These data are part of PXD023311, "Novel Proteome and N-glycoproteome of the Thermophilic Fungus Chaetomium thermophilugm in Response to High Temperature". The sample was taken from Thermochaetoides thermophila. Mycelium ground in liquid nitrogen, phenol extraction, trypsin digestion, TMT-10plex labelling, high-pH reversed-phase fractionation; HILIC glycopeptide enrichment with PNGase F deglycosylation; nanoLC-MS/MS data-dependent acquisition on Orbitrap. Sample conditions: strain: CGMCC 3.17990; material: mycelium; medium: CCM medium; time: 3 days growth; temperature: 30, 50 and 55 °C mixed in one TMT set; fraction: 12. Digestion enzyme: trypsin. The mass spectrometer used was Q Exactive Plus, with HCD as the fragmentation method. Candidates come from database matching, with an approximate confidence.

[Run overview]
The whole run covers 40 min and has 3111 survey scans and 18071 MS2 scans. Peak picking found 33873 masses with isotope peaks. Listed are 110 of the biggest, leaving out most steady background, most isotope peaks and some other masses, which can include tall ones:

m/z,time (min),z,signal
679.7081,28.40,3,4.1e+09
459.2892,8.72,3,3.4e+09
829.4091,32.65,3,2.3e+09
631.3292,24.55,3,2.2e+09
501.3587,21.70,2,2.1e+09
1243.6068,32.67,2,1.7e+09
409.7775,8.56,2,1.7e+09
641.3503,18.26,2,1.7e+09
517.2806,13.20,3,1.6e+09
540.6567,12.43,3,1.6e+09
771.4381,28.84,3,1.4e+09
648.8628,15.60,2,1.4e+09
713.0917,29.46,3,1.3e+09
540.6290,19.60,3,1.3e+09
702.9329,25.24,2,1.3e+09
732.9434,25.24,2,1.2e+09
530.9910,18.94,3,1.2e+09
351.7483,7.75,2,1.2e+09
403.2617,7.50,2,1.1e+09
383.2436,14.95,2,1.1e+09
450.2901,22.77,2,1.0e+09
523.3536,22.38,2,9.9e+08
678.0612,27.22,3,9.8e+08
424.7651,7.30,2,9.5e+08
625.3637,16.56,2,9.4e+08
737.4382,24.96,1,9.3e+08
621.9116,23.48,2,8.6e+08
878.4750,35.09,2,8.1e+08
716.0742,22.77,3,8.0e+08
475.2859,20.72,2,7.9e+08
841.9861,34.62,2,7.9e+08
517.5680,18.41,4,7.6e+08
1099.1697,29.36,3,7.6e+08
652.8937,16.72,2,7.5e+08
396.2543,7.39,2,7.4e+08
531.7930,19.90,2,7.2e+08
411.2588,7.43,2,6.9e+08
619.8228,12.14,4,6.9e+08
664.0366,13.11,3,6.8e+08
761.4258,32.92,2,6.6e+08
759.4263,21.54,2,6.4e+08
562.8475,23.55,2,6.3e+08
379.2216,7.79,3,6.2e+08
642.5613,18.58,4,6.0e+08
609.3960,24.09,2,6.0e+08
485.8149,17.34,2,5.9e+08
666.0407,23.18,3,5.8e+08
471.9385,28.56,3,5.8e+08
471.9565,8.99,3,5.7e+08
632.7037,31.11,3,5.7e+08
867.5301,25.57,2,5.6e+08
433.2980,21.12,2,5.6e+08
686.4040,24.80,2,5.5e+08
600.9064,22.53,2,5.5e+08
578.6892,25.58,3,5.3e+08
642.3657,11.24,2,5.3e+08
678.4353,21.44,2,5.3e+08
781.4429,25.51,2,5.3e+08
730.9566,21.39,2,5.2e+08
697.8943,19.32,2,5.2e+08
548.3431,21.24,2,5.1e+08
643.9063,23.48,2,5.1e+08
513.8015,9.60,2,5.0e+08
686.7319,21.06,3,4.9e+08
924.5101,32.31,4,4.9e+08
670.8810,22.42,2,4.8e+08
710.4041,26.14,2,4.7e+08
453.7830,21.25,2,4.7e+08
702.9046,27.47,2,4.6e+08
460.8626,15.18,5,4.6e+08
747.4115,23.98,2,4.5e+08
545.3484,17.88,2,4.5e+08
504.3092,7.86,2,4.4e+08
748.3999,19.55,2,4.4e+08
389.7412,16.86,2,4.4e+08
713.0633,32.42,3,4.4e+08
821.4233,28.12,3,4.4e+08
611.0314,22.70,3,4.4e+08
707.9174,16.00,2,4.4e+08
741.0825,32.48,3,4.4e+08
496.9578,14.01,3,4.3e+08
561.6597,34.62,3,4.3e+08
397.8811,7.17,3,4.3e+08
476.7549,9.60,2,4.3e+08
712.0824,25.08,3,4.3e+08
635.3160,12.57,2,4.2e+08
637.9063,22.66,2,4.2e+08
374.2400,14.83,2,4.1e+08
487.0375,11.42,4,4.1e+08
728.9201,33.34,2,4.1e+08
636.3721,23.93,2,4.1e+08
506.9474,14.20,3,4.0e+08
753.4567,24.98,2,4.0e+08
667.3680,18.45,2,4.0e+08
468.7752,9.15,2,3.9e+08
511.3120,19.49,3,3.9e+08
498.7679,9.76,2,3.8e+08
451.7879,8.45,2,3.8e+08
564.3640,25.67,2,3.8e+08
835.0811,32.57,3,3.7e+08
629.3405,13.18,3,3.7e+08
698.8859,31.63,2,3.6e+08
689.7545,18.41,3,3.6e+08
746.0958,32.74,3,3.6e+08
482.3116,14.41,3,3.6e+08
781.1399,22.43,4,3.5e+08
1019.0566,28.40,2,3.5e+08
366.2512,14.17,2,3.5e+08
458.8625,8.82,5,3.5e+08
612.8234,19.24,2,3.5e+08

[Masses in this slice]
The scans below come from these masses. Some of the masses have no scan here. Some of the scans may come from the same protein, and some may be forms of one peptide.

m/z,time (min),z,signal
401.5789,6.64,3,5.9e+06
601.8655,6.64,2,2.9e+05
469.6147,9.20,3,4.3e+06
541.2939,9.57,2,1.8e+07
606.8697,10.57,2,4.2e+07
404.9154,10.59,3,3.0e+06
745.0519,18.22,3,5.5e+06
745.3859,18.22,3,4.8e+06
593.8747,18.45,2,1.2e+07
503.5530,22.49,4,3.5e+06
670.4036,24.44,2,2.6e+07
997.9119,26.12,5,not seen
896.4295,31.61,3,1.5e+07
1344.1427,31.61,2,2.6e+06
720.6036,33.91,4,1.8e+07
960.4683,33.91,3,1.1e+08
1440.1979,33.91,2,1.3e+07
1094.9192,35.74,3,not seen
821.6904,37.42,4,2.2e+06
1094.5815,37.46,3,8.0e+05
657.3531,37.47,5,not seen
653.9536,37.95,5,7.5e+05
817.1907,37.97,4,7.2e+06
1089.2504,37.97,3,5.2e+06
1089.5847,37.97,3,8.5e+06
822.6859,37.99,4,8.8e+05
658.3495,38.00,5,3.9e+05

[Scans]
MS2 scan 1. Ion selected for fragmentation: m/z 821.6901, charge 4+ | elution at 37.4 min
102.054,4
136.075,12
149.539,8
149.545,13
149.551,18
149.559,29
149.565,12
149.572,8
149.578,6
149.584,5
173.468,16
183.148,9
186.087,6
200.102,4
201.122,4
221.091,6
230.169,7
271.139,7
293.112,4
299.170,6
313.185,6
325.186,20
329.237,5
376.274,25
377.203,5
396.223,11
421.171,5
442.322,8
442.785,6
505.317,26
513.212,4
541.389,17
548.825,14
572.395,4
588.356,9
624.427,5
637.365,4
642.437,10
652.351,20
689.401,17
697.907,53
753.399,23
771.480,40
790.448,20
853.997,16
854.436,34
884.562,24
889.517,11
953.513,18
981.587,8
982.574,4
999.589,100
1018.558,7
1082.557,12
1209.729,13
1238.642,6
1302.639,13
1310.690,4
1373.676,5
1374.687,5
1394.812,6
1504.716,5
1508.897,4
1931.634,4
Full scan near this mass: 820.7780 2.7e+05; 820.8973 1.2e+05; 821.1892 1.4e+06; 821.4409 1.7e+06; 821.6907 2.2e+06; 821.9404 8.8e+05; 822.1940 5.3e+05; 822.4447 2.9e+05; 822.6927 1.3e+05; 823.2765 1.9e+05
Peaks accounted for: 376.274 = y1 +K[TMT6plex] | 505.317 = y2 +E | 652.351 = y3 +M[Oxidation] | 753.399 = y4 +T | 377.203 = y4(2+) | 953.513 = y6 +VT | 1082.557 = y7 +E | 1302.639 = y9 +GY | 1373.676 = y10 +A | 1504.716 = y11 +M | 329.237 = b1 +[TMT6plex]-V | 442.322 = b2 +L | 541.389 = b3 +V | 642.437 = b4 +T | 771.480 = b5 +E | 884.562 = b6 +I | 999.589 = b7 +D | 1209.729 = b9 +PI | 1394.812 = b11 +NA | 588.356 = y3-CH4SO | 689.401 = y4-CH4SO | 790.448 = y5-CH4SO | 889.517 = y6-CH4SO | 1018.558 = y7-CH4SO | 1238.642 = y9-CH4SO | 624.427 = b4-H2O | 981.587 = b7-H2O | 186.087 = internal NA | 200.102 = internal QA | 201.122 = internal VT | 221.091 = internal GY | 271.139 = internal QAA | 293.112 = internal YE | 299.170 = internal INA | 313.185 = internal ALQ | 325.186 = internal PIN | 396.223 = internal PINA | 421.171 = internal AGYE | 637.365 = internal PINALQ | 102.054 = imm. E | 136.075 = imm. Y | 230.169 = intact tag | 1374.687 = y10 M+1
Best hit: [TMT6plex]-VLVTEIDPINALQAAMAGYEVTTM[Oxidation]EK[TMT6plex] as its M+2 isotope - 99%
From: Adenosylhomocysteinase (CTHT_0031560, G0S4M7, Chaetomium thermophilum)

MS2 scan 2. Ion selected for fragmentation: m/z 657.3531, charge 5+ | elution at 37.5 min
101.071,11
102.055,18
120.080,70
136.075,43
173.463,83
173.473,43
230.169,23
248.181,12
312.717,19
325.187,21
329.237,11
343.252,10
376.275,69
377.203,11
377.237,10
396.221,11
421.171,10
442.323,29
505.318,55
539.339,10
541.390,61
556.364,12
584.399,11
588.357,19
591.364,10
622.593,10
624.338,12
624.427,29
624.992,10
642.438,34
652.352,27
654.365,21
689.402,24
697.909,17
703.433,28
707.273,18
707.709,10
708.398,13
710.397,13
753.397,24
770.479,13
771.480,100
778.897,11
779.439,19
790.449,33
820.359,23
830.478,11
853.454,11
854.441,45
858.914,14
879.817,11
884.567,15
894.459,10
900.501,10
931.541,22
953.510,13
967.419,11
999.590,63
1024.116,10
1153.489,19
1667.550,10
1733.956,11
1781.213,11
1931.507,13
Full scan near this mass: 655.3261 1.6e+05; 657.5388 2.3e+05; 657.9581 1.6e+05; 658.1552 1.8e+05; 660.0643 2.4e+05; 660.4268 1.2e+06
Peaks accounted for: 376.275 = y1 +K[TMT6plex] | 505.318 = y2 +E | 652.352 = y3 +M[Oxidation] | 753.397 = y4 +T | 377.203 = y4(2+) | 854.441 = y5 +T | 953.510 = y6 +V | 329.237 = b1 +[TMT6plex]-V | 442.323 = b2 +L | 541.390 = b3 +V | 642.438 = b4 +T | 771.480 = b5 +E | 884.567 = b6 +I | 999.590 = b7 +D | 588.357 = y3-CH4SO | 689.402 = y4-CH4SO | 790.449 = y5-CH4SO | 624.427 = b4-H2O | 325.187 = internal PIN | 396.221 = internal PINA | 421.171 = internal AGYE | 101.071 = imm. Q | 102.055 = imm. E | 136.075 = imm. Y | 230.169 = intact tag
Best hit: [TMT6plex]-VLVTEIDPINALQAAMAGYEVTTM[Oxidation]EK[TMT6plex] as its M+1 isotope - 98%
From: Adenosylhomocysteinase (CTHT_0031560, G0S4M7, Chaetomium thermophilum)

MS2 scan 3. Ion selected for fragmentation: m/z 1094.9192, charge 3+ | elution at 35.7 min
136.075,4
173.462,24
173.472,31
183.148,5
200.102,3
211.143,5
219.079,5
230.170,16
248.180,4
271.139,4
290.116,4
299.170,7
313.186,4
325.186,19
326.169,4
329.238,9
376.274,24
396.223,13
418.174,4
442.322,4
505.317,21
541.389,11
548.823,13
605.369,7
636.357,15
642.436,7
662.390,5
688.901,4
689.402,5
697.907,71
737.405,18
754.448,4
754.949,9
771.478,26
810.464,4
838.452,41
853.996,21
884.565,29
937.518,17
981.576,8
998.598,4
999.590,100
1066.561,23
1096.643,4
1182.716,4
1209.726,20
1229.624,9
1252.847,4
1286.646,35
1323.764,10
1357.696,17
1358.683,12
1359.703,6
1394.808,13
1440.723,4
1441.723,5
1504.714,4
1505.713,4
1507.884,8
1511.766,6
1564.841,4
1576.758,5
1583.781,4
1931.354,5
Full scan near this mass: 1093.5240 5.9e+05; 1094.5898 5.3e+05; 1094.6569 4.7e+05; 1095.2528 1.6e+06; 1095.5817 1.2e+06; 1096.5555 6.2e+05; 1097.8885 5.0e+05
Peaks accounted for: 376.274 = y1 +K[TMT6plex] | 505.317 = y2 +E | 636.357 = y3 +M | 737.405 = y4 +T | 838.452 = y5 +T | 937.518 = y6 +V | 1066.561 = y7 +E | 1229.624 = y8 +Y | 1286.646 = y9 +G | 1504.714 = y11 +M[Oxidation]A | 329.238 = b1 +[TMT6plex]-V | 442.322 = b2 +L | 541.389 = b3 +V | 642.436 = b4 +T | 771.478 = b5 +E | 884.565 = b6 +I | 999.590 = b7 +D | 1096.643 = b8 +P | 1209.726 = b9 +I | 1323.764 = b10 +N | 1394.808 = b11 +A | 1507.884 = b12 +L | 1440.723 = y11-CH4SO | 1511.766 = y12-CH4SO | 981.576 = b7-H2O | 183.148 = internal PI-CO | 200.102 = internal QA | 211.143 = internal PI | 219.079 = internal AM[Oxidation] | 271.139 = internal QAA | 290.116 = internal AAM[Oxidation] | 299.170 = internal INA | 313.186 = internal ALQ | 325.186 = internal PIN | 326.169 = internal IDP | 396.223 = internal PINA | 418.174 = internal QAAM[Oxidation] | 136.075 = imm. Y | 230.170 = intact tag | 1441.723 = y11-CH4SO M+1 | 1505.713 = y11 M+1
Best hit: [TMT6plex]-VLVTEIDPINALQAAM[Oxidation]AGYEVTTMEK[TMT6plex] as its M+1 isotope - 99%
From: Adenosylhomocysteinase (CTHT_0031560, G0S4M7, Chaetomium thermophilum)

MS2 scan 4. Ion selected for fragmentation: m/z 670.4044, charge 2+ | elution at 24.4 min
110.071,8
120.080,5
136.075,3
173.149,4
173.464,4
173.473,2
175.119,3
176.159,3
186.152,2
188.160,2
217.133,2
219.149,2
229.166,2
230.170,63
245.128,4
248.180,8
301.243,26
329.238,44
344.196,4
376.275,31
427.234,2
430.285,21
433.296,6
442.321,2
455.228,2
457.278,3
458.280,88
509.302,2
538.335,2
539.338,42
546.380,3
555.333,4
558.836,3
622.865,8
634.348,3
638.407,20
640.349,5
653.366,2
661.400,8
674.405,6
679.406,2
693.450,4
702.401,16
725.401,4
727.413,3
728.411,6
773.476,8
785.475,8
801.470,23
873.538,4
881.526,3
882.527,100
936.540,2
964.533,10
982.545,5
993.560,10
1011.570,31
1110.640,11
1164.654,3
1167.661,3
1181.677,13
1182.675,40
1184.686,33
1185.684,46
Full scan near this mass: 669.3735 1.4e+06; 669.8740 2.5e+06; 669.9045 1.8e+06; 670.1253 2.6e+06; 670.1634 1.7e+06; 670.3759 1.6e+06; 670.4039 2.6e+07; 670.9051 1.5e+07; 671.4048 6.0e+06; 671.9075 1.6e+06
Peaks accounted for: 376.275 = y1 +K[TMT6plex] | 539.338 = y2 +Y | 638.407 = y3 +V | 785.475 = y4 +F | 882.527 = y5 +P | 1011.570 = y6 +E | 329.238 = b1 +[TMT6plex]-V | 458.280 = b2 +E | 555.333 = b3 +P | 702.401 = b4 +F | 801.470 = b5 +V | 964.533 = b6 +Y | 993.560 = y6-H2O | 301.243 = a1 | 430.285 = a2 | 674.405 = a4 | 773.476 = a5 | 936.540 = a6 | 661.400 = precursor-H2O(2+) | 217.133 = internal PF-CO | 245.128 = internal PF | 344.196 = internal PFV | 120.080 = imm. F | 136.075 = imm. Y | 230.170 = intact tag
Best hit: [TMT6plex]-VEPFVYK[TMT6plex] - 99%
From: very-long-chain enoyl-CoA reductase (CTHT_0001860, G0RZ65, Chaetomium thermophilum)

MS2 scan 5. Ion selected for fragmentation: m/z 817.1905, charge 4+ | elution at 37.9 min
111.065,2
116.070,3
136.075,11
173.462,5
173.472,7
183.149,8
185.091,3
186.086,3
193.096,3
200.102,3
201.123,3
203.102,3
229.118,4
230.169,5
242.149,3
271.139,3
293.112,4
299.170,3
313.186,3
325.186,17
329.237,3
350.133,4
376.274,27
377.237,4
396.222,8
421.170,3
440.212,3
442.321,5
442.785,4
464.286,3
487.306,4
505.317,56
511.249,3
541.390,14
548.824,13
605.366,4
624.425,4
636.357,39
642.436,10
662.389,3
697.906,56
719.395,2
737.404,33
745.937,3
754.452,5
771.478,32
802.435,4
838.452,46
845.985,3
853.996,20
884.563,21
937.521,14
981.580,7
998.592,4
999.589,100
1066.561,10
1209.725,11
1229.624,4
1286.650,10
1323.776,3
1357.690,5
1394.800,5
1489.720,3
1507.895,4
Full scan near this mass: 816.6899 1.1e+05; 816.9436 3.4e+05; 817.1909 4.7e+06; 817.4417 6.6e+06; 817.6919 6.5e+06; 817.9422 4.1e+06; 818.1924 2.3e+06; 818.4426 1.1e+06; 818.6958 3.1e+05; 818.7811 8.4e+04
Peaks accounted for: 376.274 = y1 +K[TMT6plex] | 505.317 = y2 +E | 636.357 = y3 +M | 737.404 = y4 +T | 838.452 = y5 +T | 937.521 = y6 +V | 1066.561 = y7 +E | 1229.624 = y8 +Y | 1286.650 = y9 +G | 1357.690 = y10 +A | 329.237 = b1 +[TMT6plex]-V | 442.321 = b2 +L | 541.390 = b3 +V | 642.436 = b4 +T | 771.478 = b5 +E | 884.563 = b6 +I | 999.589 = b7 +D | 1209.725 = b9 +PI | 1323.776 = b10 +N | 1394.800 = b11 +A | 1507.895 = b12 +L | 487.306 = y2-H2O | 719.395 = y4-H2O | 624.425 = b4-H2O | 981.580 = b7-H2O | 185.091 = internal TT-H2O | 186.086 = internal NA | 200.102 = internal QA | 201.123 = internal VT | 203.102 = internal TT | 229.118 = internal ID | 242.149 = internal LQ | 271.139 = internal QAA | 293.112 = internal YE | 299.170 = internal INA | 313.186 = internal ALQ | 325.186 = internal PIN | 350.133 = internal GYE | 396.222 = internal PINA | 421.170 = internal AGYE | 440.212 = internal DPIN | 136.075 = imm. Y | 230.169 = intact tag
Best hit: [TMT6plex]-VLVTEIDPINALQAAMAGYEVTTMEK[TMT6plex] - 99%
From: Adenosylhomocysteinase (CTHT_0031560, G0S4M7, Chaetomium thermophilum)

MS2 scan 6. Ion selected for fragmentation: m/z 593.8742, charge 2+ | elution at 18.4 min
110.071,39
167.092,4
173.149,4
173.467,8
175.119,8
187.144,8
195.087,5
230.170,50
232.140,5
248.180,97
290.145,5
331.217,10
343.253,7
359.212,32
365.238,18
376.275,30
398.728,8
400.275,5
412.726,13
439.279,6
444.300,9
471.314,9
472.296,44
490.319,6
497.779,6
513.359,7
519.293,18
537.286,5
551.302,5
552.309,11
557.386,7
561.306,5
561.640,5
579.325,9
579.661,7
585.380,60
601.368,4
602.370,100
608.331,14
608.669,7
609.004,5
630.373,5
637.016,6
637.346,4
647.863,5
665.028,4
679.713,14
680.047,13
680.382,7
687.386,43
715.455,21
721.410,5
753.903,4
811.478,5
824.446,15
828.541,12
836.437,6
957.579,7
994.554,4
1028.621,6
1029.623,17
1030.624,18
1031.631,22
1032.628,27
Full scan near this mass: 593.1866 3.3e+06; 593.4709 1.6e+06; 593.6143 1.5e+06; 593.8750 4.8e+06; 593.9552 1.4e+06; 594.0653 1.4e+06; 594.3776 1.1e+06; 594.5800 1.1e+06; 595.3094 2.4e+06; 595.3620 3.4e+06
Peaks accounted for: 175.119 = y1 +R | 331.217 = y2 +R | 444.300 = y3 +L | 602.370 = y5 +GT | 715.455 = y6 +L | 343.253 = b1 +[TMT6plex]-L | 472.296 = b2 +E | 585.380 = b3 +L | 557.386 = a3 | 230.170 = intact tag
Best hit: [TMT6plex]-LELGTLRR - 35%; alternatively [TMT6plex]-ELLNRRR as its M+1 isotope - 15%
From: WW domain-containing protein (CTHT_0005180, G0RY28, Chaetomium thermophilum), if the peptide is right

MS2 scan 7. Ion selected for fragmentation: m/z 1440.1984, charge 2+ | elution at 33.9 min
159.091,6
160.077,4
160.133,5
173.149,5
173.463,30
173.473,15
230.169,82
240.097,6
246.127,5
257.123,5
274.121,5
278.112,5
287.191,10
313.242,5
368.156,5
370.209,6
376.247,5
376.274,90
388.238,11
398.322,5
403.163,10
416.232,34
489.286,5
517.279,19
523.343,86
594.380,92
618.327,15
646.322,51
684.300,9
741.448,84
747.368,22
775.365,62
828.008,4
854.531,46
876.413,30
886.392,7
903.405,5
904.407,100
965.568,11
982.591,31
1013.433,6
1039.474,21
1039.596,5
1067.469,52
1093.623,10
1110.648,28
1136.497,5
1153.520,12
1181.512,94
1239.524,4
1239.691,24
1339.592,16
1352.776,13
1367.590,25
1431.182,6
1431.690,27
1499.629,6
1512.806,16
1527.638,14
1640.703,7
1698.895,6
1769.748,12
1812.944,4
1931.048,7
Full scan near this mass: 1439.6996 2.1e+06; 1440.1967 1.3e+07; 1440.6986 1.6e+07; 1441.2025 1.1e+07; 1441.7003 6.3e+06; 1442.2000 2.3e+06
Peaks accounted for: 376.274 = y1 +K[TMT6plex] | 523.343 = y2 +F | 594.380 = y3 +A | 741.448 = y4 +F | 854.531 = y5 +L | 982.591 = y6 +Q | 1110.648 = y7 +Q | 1239.691 = y8 +E | 1352.776 = y9 +L | 1512.806 = y10 +C[Carbamidomethyl] | 1698.895 = y11 +W | 287.191 = b1 +[TMT6plex]-G | 416.232 = b2 +E | 517.279 = b3 +T | 646.322 = b4 +E | 775.365 = b5 +E | 904.407 = b6 +E | 1067.469 = b7 +Y | 1181.512 = b8 +N | 1367.590 = b9 +W | 1640.703 = b11 +C[Carbamidomethyl]L | 1769.748 = b12 +E | 965.568 = y6-NH3 | 1093.623 = y7-NH3 | 886.392 = b6-H2O | 388.238 = a2 | 489.286 = a3 | 618.327 = a4 | 747.368 = a5 | 876.413 = a6 | 1039.474 = a7 | 1153.520 = a8 | 1339.592 = a9 | 1431.182 = precursor-H2O(2+) | 1431.690 = precursor-NH3(2+) | 246.127 = internal C[Carbamidomethyl]L-CO | 257.123 = internal QQ | 274.121 = internal C[Carbamidomethyl]L | 278.112 = internal YN | 370.209 = internal QQL | 403.163 = internal C[Carbamidomethyl]LE | 159.091 = imm. W | 230.169 = intact tag
Best hit: [TMT6plex]-GETEEEYNWC[Carbamidomethyl]LEQQLFAFK[TMT6plex] - 99%
From: Adenosylhomocysteinase (CTHT_0031560, G0S4M7, Chaetomium thermophilum)

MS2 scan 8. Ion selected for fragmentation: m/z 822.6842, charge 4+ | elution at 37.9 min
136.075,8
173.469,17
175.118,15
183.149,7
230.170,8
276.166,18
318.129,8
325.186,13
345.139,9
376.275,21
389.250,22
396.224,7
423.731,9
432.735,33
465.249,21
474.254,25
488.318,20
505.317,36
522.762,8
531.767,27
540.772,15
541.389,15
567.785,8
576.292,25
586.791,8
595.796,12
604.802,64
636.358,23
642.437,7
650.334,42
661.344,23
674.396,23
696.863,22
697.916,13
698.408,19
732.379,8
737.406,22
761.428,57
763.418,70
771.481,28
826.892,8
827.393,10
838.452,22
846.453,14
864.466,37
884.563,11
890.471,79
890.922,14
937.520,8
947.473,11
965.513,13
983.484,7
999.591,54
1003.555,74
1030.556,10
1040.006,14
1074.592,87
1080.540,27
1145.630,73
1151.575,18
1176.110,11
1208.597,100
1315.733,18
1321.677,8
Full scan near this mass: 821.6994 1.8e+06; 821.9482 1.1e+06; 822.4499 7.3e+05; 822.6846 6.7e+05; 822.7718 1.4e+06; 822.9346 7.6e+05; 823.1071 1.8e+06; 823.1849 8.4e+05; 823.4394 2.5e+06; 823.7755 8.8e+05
Relative to scan 5, the neutral mass is about 21.97 Da heavier. The peaks in common include scan 5's b6, b7, y1, y2, y3, y4, y5 and y6.
Peaks accounted for: 376.275 = y1 +K[TMT6plex] | 505.317 = y2 +E | 636.358 = y3 +M | 737.406 = y4 +T | 838.452 = y5 +T | 937.520 = y6 +V | 826.892 = y13(2+) | 890.922 = y14(2+) +Q | 947.473 = y15(2+) +L | 1040.006 = y17(2+) +NA | 541.389 = b3 +[TMT6plex]-VLV | 642.437 = b4 +T | 771.481 = b5 +E | 884.563 = b6 +I | 999.591 = b7 +D | 136.075 = imm. Y | 230.170 = intact tag | 827.393 = y13(2+) M+1
Best hit: [TMT6plex]-VLVTEIDPINALQAAMAGYEVTTMEK[TMT6plex], carrying a sodium ion in place of a proton (+21.982 Da) at an undetermined site - 90%
From: Adenosylhomocysteinase (CTHT_0031560, G0S4M7, Chaetomium thermophilum)

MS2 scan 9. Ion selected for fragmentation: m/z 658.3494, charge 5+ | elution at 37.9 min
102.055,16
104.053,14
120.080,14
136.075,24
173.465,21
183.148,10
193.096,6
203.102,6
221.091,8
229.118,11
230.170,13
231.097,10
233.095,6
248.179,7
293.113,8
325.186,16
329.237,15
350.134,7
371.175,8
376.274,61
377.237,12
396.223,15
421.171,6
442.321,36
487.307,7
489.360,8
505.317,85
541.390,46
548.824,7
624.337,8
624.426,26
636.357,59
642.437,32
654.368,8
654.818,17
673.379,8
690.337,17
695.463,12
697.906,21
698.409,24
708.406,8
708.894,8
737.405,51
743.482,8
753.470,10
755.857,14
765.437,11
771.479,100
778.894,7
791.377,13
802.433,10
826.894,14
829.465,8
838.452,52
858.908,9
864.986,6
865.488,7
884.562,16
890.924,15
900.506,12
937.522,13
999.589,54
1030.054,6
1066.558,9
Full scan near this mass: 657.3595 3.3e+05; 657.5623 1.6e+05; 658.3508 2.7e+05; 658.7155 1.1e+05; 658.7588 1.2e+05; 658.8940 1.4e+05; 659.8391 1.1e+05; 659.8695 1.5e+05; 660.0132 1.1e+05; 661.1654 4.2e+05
The same neutral mass as scan 8, at another charge and at about the same time. Recurring here: scan 8's y1, y2, y3, y4, y5, y6, y13(2+) and y14(2+).
Peaks accounted for: 376.274 = y1 +K[TMT6plex] | 505.317 = y2 +E | 636.357 = y3 +M | 737.405 = y4 +T | 838.452 = y5 +T | 937.522 = y6 +V | 654.818 = y9(2+) +GYE[Cation:Na] | 690.337 = y10(2+) +A | 755.857 = y11(2+) +M | 791.377 = y12(2+) +A | 826.894 = y13(2+) +A | 890.924 = y14(2+) +Q | 329.237 = b1 +[TMT6plex]-V | 442.321 = b2 +L | 541.390 = b3 +V | 642.437 = b4 +T | 771.479 = b5 +E | 884.562 = b6 +I | 999.589 = b7 +D | 487.307 = y2-H2O | 624.426 = b4-H2O | 753.470 = b5-H2O | 743.482 = a5 | 193.096 = internal GY-CO | 203.102 = internal TT | 221.091 = internal GY | 229.118 = internal ID | 231.097 = internal TE | 233.095 = internal TM | 325.186 = internal PIN | 396.223 = internal PINA | 102.055 = imm. E | 104.053 = imm. M | 136.075 = imm. Y | 230.170 = intact tag
Best hit: [TMT6plex]-VLVTEIDPINALQAAMAGYEVTTMEK[TMT6plex] with a sodium ion in place of a proton (+21.982 Da) (unlocalised) - 90%
From: Adenosylhomocysteinase (CTHT_0031560, G0S4M7, Chaetomium thermophilum)

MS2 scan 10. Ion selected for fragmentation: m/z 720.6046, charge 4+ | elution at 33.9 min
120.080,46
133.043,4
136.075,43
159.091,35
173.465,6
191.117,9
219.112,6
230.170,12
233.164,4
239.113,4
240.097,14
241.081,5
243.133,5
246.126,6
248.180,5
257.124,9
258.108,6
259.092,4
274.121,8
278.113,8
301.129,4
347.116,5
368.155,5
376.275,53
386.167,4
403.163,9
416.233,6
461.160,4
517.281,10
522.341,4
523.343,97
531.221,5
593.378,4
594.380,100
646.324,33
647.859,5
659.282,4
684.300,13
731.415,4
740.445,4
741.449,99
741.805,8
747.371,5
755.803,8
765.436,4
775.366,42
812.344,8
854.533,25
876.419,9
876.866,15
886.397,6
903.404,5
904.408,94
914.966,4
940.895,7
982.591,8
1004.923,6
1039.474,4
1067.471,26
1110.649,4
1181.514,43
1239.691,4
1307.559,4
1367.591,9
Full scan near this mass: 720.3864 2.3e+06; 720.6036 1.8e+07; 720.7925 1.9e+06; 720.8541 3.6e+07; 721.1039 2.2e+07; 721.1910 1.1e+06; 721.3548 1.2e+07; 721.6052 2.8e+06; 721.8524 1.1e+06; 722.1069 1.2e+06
Same neutral mass as scan 7, in a different charge state and at about the same time. The peaks in common include that scan's y1, y2, y3, y4, y5, y6, y7 and y8.
Peaks accounted for: 376.275 = y1 +K[TMT6plex] | 523.343 = y2 +F | 594.380 = y3 +A | 741.449 = y4 +F | 854.533 = y5 +L | 982.591 = y6 +Q | 1110.649 = y7 +Q | 1239.691 = y8 +E | 416.233 = b2 +[TMT6plex]-GE | 517.281 = b3 +T | 646.324 = b4 +E | 775.366 = b5 +E | 904.408 = b6 +E | 1067.471 = b7 +Y | 1181.514 = b8 +N | 1367.591 = b9 +W | 886.397 = b6-H2O | 747.371 = a5 | 876.419 = a6 | 1039.474 = a7 | 191.117 = internal FA-CO | 219.112 = internal FA | 240.097 = internal EQ-H2O | 241.081 = internal EE-H2O | 243.133 = internal LE | 246.126 = internal C[Carbamidomethyl]L-CO | 257.124 = internal QQ | 258.108 = internal EQ | 259.092 = internal EE | 274.121 = internal C[Carbamidomethyl]L | 278.113 = internal YN | 301.129 = internal NW | 347.116 = internal WC[Carbamidomethyl] | 368.155 = internal EQQ-H2O | 386.167 = internal EQQ | 403.163 = internal C[Carbamidomethyl]LE | 461.160 = internal NWC[Carbamidomethyl] | 531.221 = internal C[Carbamidomethyl]LEQ | 120.080 = imm. F | 133.043 = imm. C(cam) | 136.075 = imm. Y | 159.091 = imm. W | 230.170 = intact tag
Best hit: [TMT6plex]-GETEEEYNWC[Carbamidomethyl]LEQQLFAFK[TMT6plex] - 99%
From: Adenosylhomocysteinase (CTHT_0031560, G0S4M7, Chaetomium thermophilum)

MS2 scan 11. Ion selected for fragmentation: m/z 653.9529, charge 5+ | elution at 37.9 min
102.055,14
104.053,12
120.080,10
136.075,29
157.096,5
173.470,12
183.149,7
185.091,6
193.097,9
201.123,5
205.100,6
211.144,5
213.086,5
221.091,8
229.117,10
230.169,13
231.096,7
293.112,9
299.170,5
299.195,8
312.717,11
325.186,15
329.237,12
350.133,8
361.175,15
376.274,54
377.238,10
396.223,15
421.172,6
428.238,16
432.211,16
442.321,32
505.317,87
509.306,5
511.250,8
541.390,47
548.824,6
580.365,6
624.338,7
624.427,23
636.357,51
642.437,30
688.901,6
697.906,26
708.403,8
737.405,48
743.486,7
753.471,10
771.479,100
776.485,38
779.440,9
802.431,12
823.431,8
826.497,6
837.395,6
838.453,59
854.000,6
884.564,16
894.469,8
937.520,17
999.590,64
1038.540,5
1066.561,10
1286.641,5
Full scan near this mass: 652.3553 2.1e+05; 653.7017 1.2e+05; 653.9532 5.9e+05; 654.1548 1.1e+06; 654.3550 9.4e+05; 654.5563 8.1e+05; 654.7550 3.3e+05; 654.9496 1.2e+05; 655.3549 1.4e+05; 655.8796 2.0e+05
The same neutral mass as scan 5, at another charge and at about the same time. Shared peaks include that scan's y1, y2, y3, y4, y5, y6, y7 and y9.
Peaks accounted for: 376.274 = y1 +K[TMT6plex] | 505.317 = y2 +E | 636.357 = y3 +M | 737.405 = y4 +T | 838.453 = y5 +T | 937.520 = y6 +V | 1066.561 = y7 +E | 1286.641 = y9 +GY | 329.237 = b1 +[TMT6plex]-V | 442.321 = b2 +L | 541.390 = b3 +V | 642.437 = b4 +T | 771.479 = b5 +E | 884.564 = b6 +I | 999.590 = b7 +D | 624.427 = b4-H2O | 753.471 = b5-H2O | 743.486 = a5 | 183.149 = internal PI-CO | 185.091 = internal DP-CO | 193.097 = internal GY-CO | 201.123 = internal VT | 211.144 = internal PI | 213.086 = internal DP | 221.091 = internal GY | 229.117 = internal ID | 231.096 = internal TE | 293.112 = internal YE | 299.170 = internal INA | 325.186 = internal PIN | 350.133 = internal GYE | 396.223 = internal PINA | 421.172 = internal AGYE | 509.306 = internal PINAL | 102.055 = imm. E | 104.053 = imm. M | 136.075 = imm. Y | 230.169 = intact tag
Best hit: [TMT6plex]-VLVTEIDPINALQAAMAGYEVTTMEK[TMT6plex] - 99%
From: Adenosylhomocysteinase (CTHT_0031560, G0S4M7, Chaetomium thermophilum)

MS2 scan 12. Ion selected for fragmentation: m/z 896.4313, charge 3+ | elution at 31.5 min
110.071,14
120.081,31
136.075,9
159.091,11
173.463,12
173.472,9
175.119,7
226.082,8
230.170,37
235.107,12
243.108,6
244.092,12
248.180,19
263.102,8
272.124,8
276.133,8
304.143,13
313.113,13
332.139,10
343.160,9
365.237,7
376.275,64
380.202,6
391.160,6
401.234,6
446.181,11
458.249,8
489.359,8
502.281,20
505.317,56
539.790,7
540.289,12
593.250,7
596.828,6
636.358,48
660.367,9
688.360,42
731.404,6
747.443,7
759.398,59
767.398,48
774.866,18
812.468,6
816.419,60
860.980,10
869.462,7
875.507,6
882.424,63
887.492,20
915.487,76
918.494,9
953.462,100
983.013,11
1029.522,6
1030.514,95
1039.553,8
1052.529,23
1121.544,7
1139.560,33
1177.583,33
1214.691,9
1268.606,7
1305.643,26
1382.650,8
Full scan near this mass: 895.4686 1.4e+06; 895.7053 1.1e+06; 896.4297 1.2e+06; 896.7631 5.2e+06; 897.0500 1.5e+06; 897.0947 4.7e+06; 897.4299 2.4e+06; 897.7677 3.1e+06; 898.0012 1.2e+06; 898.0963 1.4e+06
Peaks accounted for: 376.275 = y1 +K[TMT6plex] | 505.317 = y2 +E | 636.358 = y3 +M | 767.398 = y4 +M | 882.424 = y5 +D | 953.462 = y6 +A | 1052.529 = y7 +V | 1139.560 = y8 +S | 1268.606 = y9 +E | 1382.650 = y10 +N | 401.234 = b2 +[TMT6plex]-GN | 502.281 = b3 +T | 688.360 = b4 +W | 759.398 = b5 +A | 816.419 = b6 +G | 915.487 = b7 +V | 1030.514 = b8 +D | 1177.583 = b9 +F | 1305.643 = b10 +Q | 1121.544 = y8-H2O | 660.367 = a4 | 731.404 = a5 | 887.492 = a7 | 226.082 = internal NE-H2O | 235.107 = internal DF-CO | 243.108 = internal QN | 244.092 = internal NE | 263.102 = internal DF | 272.124 = internal GVD | 276.133 = internal FQ | 343.160 = internal AGVD | 391.160 = internal DFQ | 120.081 = imm. F | 159.091 = imm. W | 230.170 = intact tag
Best hit: [TMT6plex]-GNTWAGVDFQNESVADMMEK[TMT6plex] - 99%
From: T-complex protein 1 subunit eta (CTHT_0018870, G0S2X8, Chaetomium thermophilum)

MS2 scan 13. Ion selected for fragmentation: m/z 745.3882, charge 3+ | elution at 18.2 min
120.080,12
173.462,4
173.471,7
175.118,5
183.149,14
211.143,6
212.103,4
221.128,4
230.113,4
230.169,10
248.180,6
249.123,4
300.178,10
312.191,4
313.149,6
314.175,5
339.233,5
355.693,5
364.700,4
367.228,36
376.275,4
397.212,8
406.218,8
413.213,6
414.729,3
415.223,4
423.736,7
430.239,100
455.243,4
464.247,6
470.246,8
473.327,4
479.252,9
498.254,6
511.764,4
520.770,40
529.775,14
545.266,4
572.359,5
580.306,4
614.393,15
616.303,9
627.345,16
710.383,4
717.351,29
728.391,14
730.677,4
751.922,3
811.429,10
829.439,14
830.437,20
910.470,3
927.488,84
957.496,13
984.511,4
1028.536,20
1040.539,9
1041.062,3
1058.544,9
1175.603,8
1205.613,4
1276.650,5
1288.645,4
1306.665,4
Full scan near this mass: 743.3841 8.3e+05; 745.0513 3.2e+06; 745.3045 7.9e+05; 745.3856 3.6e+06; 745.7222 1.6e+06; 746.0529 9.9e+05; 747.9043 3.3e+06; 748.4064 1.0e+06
Peaks accounted for: 175.118 = y1 +R | 430.239 = y4 +PSA | 545.266 = y5 +D | 616.303 = y6 +A | 717.351 = y7 +T | 830.437 = y8 +L | 927.488 = y9 +P | 464.247 = y9(2+) | 1028.536 = y10 +T | 1175.603 = y11 +F | 1276.650 = y12 +T | 367.228 = b1 +[TMT6plex]-H | 627.345 = b3 +PY | 314.175 = b3(2+) | 728.391 = b4 +T | 364.700 = b4(2+) | 829.439 = b5 +T | 415.223 = b5(2+) | 957.496 = b6 +Q | 479.252 = b6(2+) | 1058.544 = b7 +T | 529.775 = b7(2+) | 1205.613 = b8 +F | 1306.665 = b9 +T | 413.213 = y4-NH3 | 455.243 = y9-H2O(2+) | 710.383 = b4-H2O | 355.693 = b4-H2O(2+) | 811.429 = b5-H2O | 406.218 = b5-H2O(2+) | 470.246 = b6-H2O(2+) | 1040.539 = b7-H2O | 520.770 = b7-H2O(2+) | 1288.645 = b9-H2O | 339.233 = a1 | 183.149 = internal PL-CO | 211.143 = internal PL | 212.103 = internal TQ-H2O | 221.128 = internal TF-CO | 230.113 = internal TQ | 249.123 = internal TF | 312.191 = internal TPL | 498.254 = internal PLTAD | 120.080 = imm. F | 230.169 = intact tag
Best hit: [TMT6plex]-HPYTTQTFTPLTADPSAR as its M+1 isotope - 99%
From: Ureidoglycolate hydrolase-like protein (CTHT_0046340, G0S9L7, Chaetomium thermophilum)

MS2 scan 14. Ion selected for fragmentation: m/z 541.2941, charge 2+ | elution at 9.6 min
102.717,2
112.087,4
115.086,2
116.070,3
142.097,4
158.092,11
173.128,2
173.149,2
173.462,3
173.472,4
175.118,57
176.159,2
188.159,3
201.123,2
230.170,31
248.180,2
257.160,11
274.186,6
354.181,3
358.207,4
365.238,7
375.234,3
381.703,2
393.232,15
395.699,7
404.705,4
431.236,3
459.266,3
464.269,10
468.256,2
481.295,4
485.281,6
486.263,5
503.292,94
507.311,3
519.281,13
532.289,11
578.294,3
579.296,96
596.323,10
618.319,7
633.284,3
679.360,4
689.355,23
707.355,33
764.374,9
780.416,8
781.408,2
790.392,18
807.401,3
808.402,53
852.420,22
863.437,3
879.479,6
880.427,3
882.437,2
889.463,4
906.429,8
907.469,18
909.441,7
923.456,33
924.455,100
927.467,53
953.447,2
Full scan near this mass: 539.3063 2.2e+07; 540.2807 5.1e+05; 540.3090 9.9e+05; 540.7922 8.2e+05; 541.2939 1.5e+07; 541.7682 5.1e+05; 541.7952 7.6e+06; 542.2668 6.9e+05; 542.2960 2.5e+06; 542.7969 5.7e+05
Peaks accounted for: 175.118 = y1 +R | 274.186 = y2 +V | 375.234 = y3 +T | 503.292 = y4 +Q | 618.319 = y5 +D | 689.355 = y6 +A | 393.232 = b1 +[TMT6plex]-Y | 464.269 = b2 +A | 579.296 = b3 +D | 707.355 = b4 +Q | 808.402 = b5 +T | 907.469 = b6 +V | 158.092 = y1-NH3 | 257.160 = y2-NH3 | 358.207 = y3-NH3 | 485.281 = y4-H2O | 486.263 = y4-NH3 | 790.392 = b5-H2O | 889.463 = b6-H2O | 365.238 = a1 | 679.360 = a4 | 879.479 = a6 | 532.289 = precursor-H2O(2+) | 173.128 = internal TV-CO | 201.123 = internal TV | 112.087 = imm. R-NH3 | 230.170 = intact tag
Best hit: [TMT6plex]-YADQTVR - 99%
From: T-complex protein 1 subunit eta (CTHT_0018870, G0S2X8, Chaetomium thermophilum)

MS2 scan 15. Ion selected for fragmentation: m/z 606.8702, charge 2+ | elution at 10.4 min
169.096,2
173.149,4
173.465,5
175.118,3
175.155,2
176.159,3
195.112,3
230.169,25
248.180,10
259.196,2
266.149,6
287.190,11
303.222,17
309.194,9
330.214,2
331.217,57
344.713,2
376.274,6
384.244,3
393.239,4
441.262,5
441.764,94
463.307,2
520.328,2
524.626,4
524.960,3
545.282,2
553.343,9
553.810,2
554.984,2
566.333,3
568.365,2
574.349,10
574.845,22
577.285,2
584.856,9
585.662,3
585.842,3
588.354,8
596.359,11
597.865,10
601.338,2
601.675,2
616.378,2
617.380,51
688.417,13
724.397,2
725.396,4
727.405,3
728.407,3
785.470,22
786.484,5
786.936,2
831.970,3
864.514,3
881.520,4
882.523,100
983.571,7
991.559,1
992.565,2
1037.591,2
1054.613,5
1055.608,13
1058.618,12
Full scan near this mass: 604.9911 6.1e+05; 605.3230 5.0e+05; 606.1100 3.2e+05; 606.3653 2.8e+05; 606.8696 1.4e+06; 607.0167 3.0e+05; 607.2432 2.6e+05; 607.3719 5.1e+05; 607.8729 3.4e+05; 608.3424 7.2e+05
Peaks accounted for: 376.274 = y1 +K[TMT6plex] | 463.307 = y2 +S | 520.328 = y3 +G | 617.380 = y4 +P | 309.194 = y4(2+) | 688.417 = y5 +A | 344.713 = y5(2+) | 785.470 = y6 +P | 393.239 = y6(2+) | 882.523 = y7 +P | 441.764 = y7(2+) | 331.217 = b1 +[TMT6plex]-T | 596.359 = b4 +PPA | 864.514 = y7-H2O | 303.222 = a1 | 568.365 = a4 | 597.865 = precursor-H2O(2+) | 169.096 = internal PA | 195.112 = internal PP | 266.149 = internal PPA | 230.169 = intact tag
Best hit: [TMT6plex]-TPPAPGSK[TMT6plex] - 99%
From: T-complex protein 1 subunit eta (CTHT_0018870, G0S2X8, Chaetomium thermophilum)

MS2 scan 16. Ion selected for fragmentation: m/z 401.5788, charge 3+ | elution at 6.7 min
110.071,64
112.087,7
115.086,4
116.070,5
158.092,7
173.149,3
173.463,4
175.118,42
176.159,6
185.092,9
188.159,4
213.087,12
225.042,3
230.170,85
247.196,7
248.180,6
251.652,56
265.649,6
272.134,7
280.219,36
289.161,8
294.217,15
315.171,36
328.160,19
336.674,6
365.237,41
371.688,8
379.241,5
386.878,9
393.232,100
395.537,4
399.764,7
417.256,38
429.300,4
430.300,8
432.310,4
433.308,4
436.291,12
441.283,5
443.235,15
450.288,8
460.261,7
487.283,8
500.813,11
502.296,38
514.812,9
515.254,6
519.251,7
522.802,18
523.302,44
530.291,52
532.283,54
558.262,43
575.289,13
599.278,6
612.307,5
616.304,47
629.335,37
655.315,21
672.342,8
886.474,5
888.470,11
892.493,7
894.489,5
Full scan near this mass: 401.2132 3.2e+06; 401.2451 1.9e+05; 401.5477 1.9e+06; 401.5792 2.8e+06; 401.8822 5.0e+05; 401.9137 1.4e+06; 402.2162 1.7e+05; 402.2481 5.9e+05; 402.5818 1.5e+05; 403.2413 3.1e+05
Peaks accounted for: 175.118 = y1 +R | 519.251 = y5 | 616.304 = y6 +P | 294.217 = b1(2+) +[TMT6plex]-K[TMT6plex] | 399.764 = b4(2+) +PGG | 450.288 = b5(2+) +T | 514.812 = b6(2+) +E | 158.092 = y1-NH3 | 599.278 = y6-NH3 | 441.283 = b5-H2O(2+) | 112.087 = imm. R-NH3 | 230.170 = intact tag
Best hit: [TMT6plex]-K[TMT6plex]PGGTER - 90%
From: very-long-chain enoyl-CoA reductase (CTHT_0001860, G0RZ65, Chaetomium thermophilum)

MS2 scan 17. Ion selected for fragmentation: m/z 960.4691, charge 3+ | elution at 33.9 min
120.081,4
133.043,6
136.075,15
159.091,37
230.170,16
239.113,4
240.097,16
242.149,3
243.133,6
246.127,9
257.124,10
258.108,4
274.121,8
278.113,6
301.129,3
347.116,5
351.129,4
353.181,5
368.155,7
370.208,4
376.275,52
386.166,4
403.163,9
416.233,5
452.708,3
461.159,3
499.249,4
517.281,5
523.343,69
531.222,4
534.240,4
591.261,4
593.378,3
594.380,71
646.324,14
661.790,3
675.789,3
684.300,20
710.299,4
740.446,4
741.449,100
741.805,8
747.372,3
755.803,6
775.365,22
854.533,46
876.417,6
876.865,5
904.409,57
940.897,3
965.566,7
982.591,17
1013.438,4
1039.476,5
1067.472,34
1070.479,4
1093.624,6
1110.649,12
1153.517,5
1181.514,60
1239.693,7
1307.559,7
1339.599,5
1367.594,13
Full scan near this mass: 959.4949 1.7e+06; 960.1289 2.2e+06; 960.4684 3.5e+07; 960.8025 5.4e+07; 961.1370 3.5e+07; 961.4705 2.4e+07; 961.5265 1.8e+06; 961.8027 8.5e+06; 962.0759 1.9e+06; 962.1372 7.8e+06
Same neutral mass as scan 7, in a different charge state and at about the same time. The peaks in common include that scan's y1, y2, y3, y4, y5, y6, y7 and y8.
Peaks accounted for: 376.275 = y1 +K[TMT6plex] | 523.343 = y2 +F | 594.380 = y3 +A | 741.449 = y4 +F | 854.533 = y5 +L | 982.591 = y6 +Q | 1110.649 = y7 +Q | 1239.693 = y8 +E | 416.233 = b2 +[TMT6plex]-GE | 517.281 = b3 +T | 646.324 = b4 +E | 775.365 = b5 +E | 904.409 = b6 +E | 1067.472 = b7 +Y | 1181.514 = b8 +N | 1367.594 = b9 +W | 965.566 = y6-NH3 | 1093.624 = y7-NH3 | 747.372 = a5 | 876.417 = a6 | 1039.476 = a7 | 1153.517 = a8 | 1339.599 = a9 | 240.097 = internal EQ-H2O | 242.149 = internal QL | 243.133 = internal LE | 246.127 = internal C[Carbamidomethyl]L-CO | 257.124 = internal QQ | 258.108 = internal EQ | 274.121 = internal C[Carbamidomethyl]L | 278.113 = internal YN | 301.129 = internal NW | 347.116 = internal WC[Carbamidomethyl] | 368.155 = internal EQQ-H2O | 370.208 = internal QQL | 386.166 = internal EQQ | 403.163 = internal C[Carbamidomethyl]LE | 461.159 = internal NWC[Carbamidomethyl] | 499.249 = internal LEQQ | 531.222 = internal C[Carbamidomethyl]LEQ | 120.081 = imm. F | 133.043 = imm. C(cam) | 136.075 = imm. Y | 159.091 = imm. W | 230.170 = intact tag
Best hit: [TMT6plex]-GETEEEYNWC[Carbamidomethyl]LEQQLFAFK[TMT6plex] - 99%
From: Adenosylhomocysteinase (CTHT_0031560, G0S4M7, Chaetomium thermophilum)

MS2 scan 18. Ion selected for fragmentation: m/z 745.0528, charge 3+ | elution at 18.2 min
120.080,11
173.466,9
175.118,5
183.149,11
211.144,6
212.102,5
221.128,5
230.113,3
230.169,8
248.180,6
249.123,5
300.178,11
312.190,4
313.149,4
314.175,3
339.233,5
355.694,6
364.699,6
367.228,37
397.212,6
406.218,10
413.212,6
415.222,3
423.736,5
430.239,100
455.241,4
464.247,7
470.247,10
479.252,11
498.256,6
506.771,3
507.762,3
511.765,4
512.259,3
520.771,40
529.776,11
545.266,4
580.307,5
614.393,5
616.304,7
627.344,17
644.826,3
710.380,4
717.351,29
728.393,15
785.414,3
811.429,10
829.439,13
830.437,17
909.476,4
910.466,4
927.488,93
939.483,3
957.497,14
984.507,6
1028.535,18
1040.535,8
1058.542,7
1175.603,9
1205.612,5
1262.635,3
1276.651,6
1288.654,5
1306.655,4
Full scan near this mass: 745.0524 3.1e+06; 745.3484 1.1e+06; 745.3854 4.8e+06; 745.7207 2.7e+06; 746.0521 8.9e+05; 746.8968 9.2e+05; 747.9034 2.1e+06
Peaks accounted for: 175.118 = y1 +R | 430.239 = y4 +PSA | 545.266 = y5 +D | 616.304 = y6 +A | 717.351 = y7 +T | 830.437 = y8 +L | 927.488 = y9 +P | 464.247 = y9(2+) | 1028.535 = y10 +T | 1175.603 = y11 +F | 1276.651 = y12 +T | 367.228 = b1 +[TMT6plex]-H | 627.344 = b3 +PY | 314.175 = b3(2+) | 728.393 = b4 +T | 364.699 = b4(2+) | 829.439 = b5 +T | 415.222 = b5(2+) | 957.497 = b6 +Q | 479.252 = b6(2+) | 1058.542 = b7 +T | 529.776 = b7(2+) | 1205.612 = b8 +F | 1306.655 = b9 +T | 413.212 = y4-NH3 | 909.476 = y9-H2O | 910.466 = y9-NH3 | 455.241 = y9-H2O(2+) | 710.380 = b4-H2O | 355.694 = b4-H2O(2+) | 811.429 = b5-H2O | 406.218 = b5-H2O(2+) | 939.483 = b6-H2O | 470.247 = b6-H2O(2+) | 1040.535 = b7-H2O | 520.771 = b7-H2O(2+) | 1288.654 = b9-H2O | 644.826 = b9-H2O(2+) | 339.233 = a1 | 183.149 = internal PL-CO | 211.144 = internal PL | 212.102 = internal TQ-H2O | 221.128 = internal TF-CO | 230.113 = internal TQ | 249.123 = internal TF | 312.190 = internal TPL | 498.256 = internal PLTAD | 120.080 = imm. F | 230.169 = intact tag
Best hit: [TMT6plex]-HPYTTQTFTPLTADPSAR - 99%
From: Ureidoglycolate hydrolase-like protein (CTHT_0046340, G0S9L7, Chaetomium thermophilum)

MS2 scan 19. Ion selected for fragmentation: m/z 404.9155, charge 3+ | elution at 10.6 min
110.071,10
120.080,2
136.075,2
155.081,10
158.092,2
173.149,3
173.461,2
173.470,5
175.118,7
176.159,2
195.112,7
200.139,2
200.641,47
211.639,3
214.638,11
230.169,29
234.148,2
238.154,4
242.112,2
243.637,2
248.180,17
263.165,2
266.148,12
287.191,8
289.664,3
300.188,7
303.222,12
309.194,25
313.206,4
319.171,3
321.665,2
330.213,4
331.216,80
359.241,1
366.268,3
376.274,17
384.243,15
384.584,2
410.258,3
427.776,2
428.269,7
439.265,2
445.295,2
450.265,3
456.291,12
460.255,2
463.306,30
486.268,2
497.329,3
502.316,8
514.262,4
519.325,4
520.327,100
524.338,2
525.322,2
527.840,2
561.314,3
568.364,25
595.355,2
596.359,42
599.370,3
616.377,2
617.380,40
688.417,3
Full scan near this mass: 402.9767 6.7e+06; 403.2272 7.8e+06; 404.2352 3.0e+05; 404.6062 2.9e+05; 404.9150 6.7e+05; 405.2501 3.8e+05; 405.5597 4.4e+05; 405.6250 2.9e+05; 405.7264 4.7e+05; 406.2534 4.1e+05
Same neutral mass as scan 15, at another charge and at about the same time. Recurring here: that scan's b1, b4, y1, y2, y3, y4, y4(2+) and y5.
Peaks accounted for: 376.274 = y1 +K[TMT6plex] | 463.306 = y2 +S | 520.327 = y3 +G | 617.380 = y4 +P | 309.194 = y4(2+) | 688.417 = y5 +A | 331.216 = b1 +[TMT6plex]-T | 428.269 = b2 +P | 525.322 = b3 +P | 596.359 = b4 +A | 445.295 = y2-H2O | 502.316 = y3-H2O | 599.370 = y4-H2O | 300.188 = y4-H2O(2+) | 410.258 = b2-H2O | 303.222 = a1 | 497.329 = a3 | 568.364 = a4 | 155.081 = internal PG | 195.112 = internal PP | 242.112 = internal PGS | 266.148 = internal PPA | 230.169 = intact tag
Best hit: [TMT6plex]-TPPAPGSK[TMT6plex] - 99%
From: T-complex protein 1 subunit eta (CTHT_0018870, G0S2X8, Chaetomium thermophilum)

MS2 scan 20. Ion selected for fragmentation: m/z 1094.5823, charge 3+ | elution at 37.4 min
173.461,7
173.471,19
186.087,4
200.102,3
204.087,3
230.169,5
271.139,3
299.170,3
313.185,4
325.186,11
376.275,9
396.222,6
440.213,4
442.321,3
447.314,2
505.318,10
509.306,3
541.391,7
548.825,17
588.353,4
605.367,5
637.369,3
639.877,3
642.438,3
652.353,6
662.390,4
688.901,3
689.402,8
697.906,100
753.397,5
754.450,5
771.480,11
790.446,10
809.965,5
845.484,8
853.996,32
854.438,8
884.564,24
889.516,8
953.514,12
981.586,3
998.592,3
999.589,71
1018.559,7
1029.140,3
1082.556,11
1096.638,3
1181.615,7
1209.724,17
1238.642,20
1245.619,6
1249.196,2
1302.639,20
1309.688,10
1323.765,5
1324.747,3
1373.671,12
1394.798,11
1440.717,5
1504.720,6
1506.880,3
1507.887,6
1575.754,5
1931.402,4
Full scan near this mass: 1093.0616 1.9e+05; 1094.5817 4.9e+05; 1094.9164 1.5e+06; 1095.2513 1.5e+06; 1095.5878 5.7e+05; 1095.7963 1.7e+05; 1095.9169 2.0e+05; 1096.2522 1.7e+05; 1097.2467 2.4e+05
Against scan 5, this peptide measures about 15.99 Da heavier. The peaks in common include scan 5's b6, b7, b9, b10, b11, b12, y1 and y2. Moved by the same mass: scan 5's y3 to 652.353, y4 to 753.397, y5 to 854.438, y6 to 953.514, y7 to 1082.556.
Peaks accounted for: 376.275 = y1 +K[TMT6plex] | 505.318 = y2 +E | 652.353 = y3 +M[Oxidation] | 753.397 = y4 +T | 854.438 = y5 +T | 953.514 = y6 +V | 1082.556 = y7 +E | 1245.619 = y8 +Y | 1302.639 = y9 +G | 1373.671 = y10 +A | 1504.720 = y11 +M | 1575.754 = y12 +A | 442.321 = b2 +[TMT6plex]-VL | 541.391 = b3 +V | 642.438 = b4 +T | 771.480 = b5 +E | 884.564 = b6 +I | 999.589 = b7 +D | 1096.638 = b8 +P | 1209.724 = b9 +I | 1323.765 = b10 +N | 1394.798 = b11 +A | 1507.887 = b12 +L | 588.353 = y3-CH4SO | 689.402 = y4-CH4SO | 790.446 = y5-CH4SO | 889.516 = y6-CH4SO | 1018.559 = y7-CH4SO | 1181.615 = y8-CH4SO | 1238.642 = y9-CH4SO | 1309.688 = y10-CH4SO | 1440.717 = y11-CH4SO | 981.586 = b7-H2O | 186.087 = internal NA | 200.102 = internal QA | 271.139 = internal QAA | 299.170 = internal INA | 313.185 = internal ALQ | 325.186 = internal PIN | 396.222 = internal PINA | 440.213 = internal DPIN | 509.306 = internal PINAL | 637.369 = internal PINALQ | 230.169 = intact tag
Best hit: [TMT6plex]-VLVTEIDPINALQAAMAGYEVTTM[Oxidation]EK[TMT6plex] - 99%
From: Adenosylhomocysteinase (CTHT_0031560, G0S4M7, Chaetomium thermophilum)

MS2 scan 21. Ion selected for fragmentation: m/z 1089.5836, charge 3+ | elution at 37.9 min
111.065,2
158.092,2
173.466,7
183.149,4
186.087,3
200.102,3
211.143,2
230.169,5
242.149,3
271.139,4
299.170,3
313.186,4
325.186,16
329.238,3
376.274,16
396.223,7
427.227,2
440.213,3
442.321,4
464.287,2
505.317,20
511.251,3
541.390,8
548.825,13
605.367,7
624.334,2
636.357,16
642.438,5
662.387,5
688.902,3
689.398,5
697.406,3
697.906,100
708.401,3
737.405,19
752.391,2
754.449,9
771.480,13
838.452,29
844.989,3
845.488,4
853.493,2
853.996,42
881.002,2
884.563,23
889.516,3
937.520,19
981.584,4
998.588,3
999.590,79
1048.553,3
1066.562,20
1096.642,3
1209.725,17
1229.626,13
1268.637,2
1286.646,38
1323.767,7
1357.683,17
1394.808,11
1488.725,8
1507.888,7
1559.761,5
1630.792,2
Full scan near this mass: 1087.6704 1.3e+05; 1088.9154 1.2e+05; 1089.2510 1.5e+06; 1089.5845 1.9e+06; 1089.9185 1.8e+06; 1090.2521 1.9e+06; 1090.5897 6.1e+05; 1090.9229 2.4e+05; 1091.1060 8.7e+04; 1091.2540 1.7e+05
Peaks accounted for: 376.274 = y1 +K[TMT6plex] | 505.317 = y2 +E | 636.357 = y3 +M | 737.405 = y4 +T | 838.452 = y5 +T | 937.520 = y6 +V | 1066.562 = y7 +E | 1229.626 = y8 +Y | 1286.646 = y9 +G | 1357.683 = y10 +A | 1488.725 = y11 +M | 1559.761 = y12 +A | 1630.792 = y13 +A | 329.238 = b1 +[TMT6plex]-V | 442.321 = b2 +L | 541.390 = b3 +V | 642.438 = b4 +T | 771.480 = b5 +E | 884.563 = b6 +I | 999.590 = b7 +D | 1096.642 = b8 +P | 1209.725 = b9 +I | 1323.767 = b10 +N | 1394.808 = b11 +A | 1507.888 = b12 +L | 1048.553 = y7-H2O | 1268.637 = y9-H2O | 981.584 = b7-H2O | 158.092 = internal NA-CO | 183.149 = internal PI-CO | 186.087 = internal NA | 200.102 = internal QA | 211.143 = internal PI | 242.149 = internal LQ | 271.139 = internal QAA | 299.170 = internal INA | 313.186 = internal ALQ | 325.186 = internal PIN | 396.223 = internal PINA | 427.227 = internal NALQ | 440.213 = internal DPIN | 230.169 = intact tag
Best hit: [TMT6plex]-VLVTEIDPINALQAAMAGYEVTTMEK[TMT6plex] as its M+1 isotope - 99%
From: Adenosylhomocysteinase (CTHT_0031560, G0S4M7, Chaetomium thermophilum)

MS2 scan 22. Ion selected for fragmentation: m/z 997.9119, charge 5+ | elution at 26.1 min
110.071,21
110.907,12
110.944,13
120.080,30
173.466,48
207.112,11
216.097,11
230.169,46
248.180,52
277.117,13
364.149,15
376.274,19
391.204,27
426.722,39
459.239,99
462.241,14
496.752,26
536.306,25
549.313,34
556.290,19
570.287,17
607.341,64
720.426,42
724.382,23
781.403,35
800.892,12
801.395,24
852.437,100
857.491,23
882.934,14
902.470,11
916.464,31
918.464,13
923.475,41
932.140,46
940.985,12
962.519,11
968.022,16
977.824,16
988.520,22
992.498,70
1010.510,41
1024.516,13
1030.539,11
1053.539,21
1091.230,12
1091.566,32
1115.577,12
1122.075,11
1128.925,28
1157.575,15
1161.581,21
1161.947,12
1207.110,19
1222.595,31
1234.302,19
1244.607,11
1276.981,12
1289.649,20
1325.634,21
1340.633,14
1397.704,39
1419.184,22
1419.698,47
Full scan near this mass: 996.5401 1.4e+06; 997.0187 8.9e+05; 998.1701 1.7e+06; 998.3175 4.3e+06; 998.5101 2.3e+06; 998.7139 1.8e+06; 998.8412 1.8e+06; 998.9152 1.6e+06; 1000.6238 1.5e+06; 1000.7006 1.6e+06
Peaks accounted for: none made
Best hit: not identified

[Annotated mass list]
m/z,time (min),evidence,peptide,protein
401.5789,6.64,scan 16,[TMT6plex]-K[TMT6plex]PGGTER,very-long-chain enoyl-CoA reductase (G0RZ65)
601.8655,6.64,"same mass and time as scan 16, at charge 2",[TMT6plex]-K[TMT6plex]PGGTER,very-long-chain enoyl-CoA reductase (G0RZ65)
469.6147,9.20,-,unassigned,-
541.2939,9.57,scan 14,[TMT6plex]-YADQTVR,T-complex protein 1 subunit eta (G0S2X8)
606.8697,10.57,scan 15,[TMT6plex]-TPPAPGSK[TMT6plex],T-complex protein 1 subunit eta (G0S2X8)
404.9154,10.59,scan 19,[TMT6plex]-TPPAPGSK[TMT6plex],T-complex protein 1 subunit eta (G0S2X8)
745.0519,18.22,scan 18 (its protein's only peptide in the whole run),[TMT6plex]-HPYTTQTFTPLTADPSAR,Ureidoglycolate hydrolase-like protein (G0S9L7) (rests on one peptide)
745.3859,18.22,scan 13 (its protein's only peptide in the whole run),[TMT6plex]-HPYTTQTFTPLTADPSAR as its M+1 isotope,Ureidoglycolate hydrolase-like protein (G0S9L7) (rests on one peptide)
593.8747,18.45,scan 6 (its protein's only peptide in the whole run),[TMT6plex]-LELGTLRR (only a guess),"WW domain-containing protein (G0RY28), if the peptide is right (rests on one peptide)"
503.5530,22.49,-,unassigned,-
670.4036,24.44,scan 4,[TMT6plex]-VEPFVYK[TMT6plex],very-long-chain enoyl-CoA reductase (G0RZ65)
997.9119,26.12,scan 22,unassigned,-
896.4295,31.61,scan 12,[TMT6plex]-GNTWAGVDFQNESVADMMEK[TMT6plex],T-complex protein 1 subunit eta (G0S2X8)
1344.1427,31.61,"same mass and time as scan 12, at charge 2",[TMT6plex]-GNTWAGVDFQNESVADMMEK[TMT6plex],T-complex protein 1 subunit eta (G0S2X8)
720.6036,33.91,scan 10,[TMT6plex]-GETEEEYNWC[Carbamidomethyl]LEQQLFAFK[TMT6plex],Adenosylhomocysteinase (G0S4M7)
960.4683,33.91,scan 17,[TMT6plex]-GETEEEYNWC[Carbamidomethyl]LEQQLFAFK[TMT6plex],Adenosylhomocysteinase (G0S4M7)
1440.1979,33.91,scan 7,[TMT6plex]-GETEEEYNWC[Carbamidomethyl]LEQQLFAFK[TMT6plex],Adenosylhomocysteinase (G0S4M7)
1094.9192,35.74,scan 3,[TMT6plex]-VLVTEIDPINALQAAM[Oxidation]AGYEVTTMEK[TMT6plex] as its M+1 isotope,Adenosylhomocysteinase (G0S4M7)
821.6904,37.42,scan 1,[TMT6plex]-VLVTEIDPINALQAAMAGYEVTTM[Oxidation]EK[TMT6plex] as its M+2 isotope,Adenosylhomocysteinase (G0S4M7)
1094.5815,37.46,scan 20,[TMT6plex]-VLVTEIDPINALQAAMAGYEVTTM[Oxidation]EK[TMT6plex],Adenosylhomocysteinase (G0S4M7)
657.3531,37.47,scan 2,[TMT6plex]-VLVTEIDPINALQAAMAGYEVTTM[Oxidation]EK[TMT6plex] as its M+1 isotope,Adenosylhomocysteinase (G0S4M7)
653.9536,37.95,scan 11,[TMT6plex]-VLVTEIDPINALQAAMAGYEVTTMEK[TMT6plex],Adenosylhomocysteinase (G0S4M7)
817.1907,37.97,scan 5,[TMT6plex]-VLVTEIDPINALQAAMAGYEVTTMEK[TMT6plex],Adenosylhomocysteinase (G0S4M7)
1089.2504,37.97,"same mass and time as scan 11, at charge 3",[TMT6plex]-VLVTEIDPINALQAAMAGYEVTTMEK[TMT6plex],Adenosylhomocysteinase (G0S4M7)
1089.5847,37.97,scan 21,[TMT6plex]-VLVTEIDPINALQAAMAGYEVTTMEK[TMT6plex] as its M+1 isotope,Adenosylhomocysteinase (G0S4M7)
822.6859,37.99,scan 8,[TMT6plex]-VLVTEIDPINALQAAMAGYEVTTMEK[TMT6plex] with a sodium ion in place of a proton (+21.982 Da) (unlocalised),Adenosylhomocysteinase (G0S4M7)
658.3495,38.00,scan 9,[TMT6plex]-VLVTEIDPINALQAAMAGYEVTTMEK[TMT6plex] + a sodium ion in place of a proton (+21.982 Da) (site open),Adenosylhomocysteinase (G0S4M7)

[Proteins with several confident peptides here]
- Scans 1, 2, 3, 5, 7, 8, 9, 10, 11, 17, 20 and 21: 2 peptides of Adenosylhomocysteinase (CTHT_0031560, G0S4M7, Chaetomium thermophilum). These scans cover residues 105-123 and 242-267 of its 449 residues.
- Scans 4 and 16: 2 peptides of very-long-chain enoyl-CoA reductase (CTHT_0001860, G0RZ65, Chaetomium thermophilum). These scans cover residues 121-127 and 233-239 of its 316 residues.
- Scans 12, 14, 15 and 19: 3 peptides of T-complex protein 1 subunit eta (CTHT_0018870, G0S2X8, Chaetomium thermophilum). These scans cover residues 446-452, 495-514 and 551-558 of its 575 residues.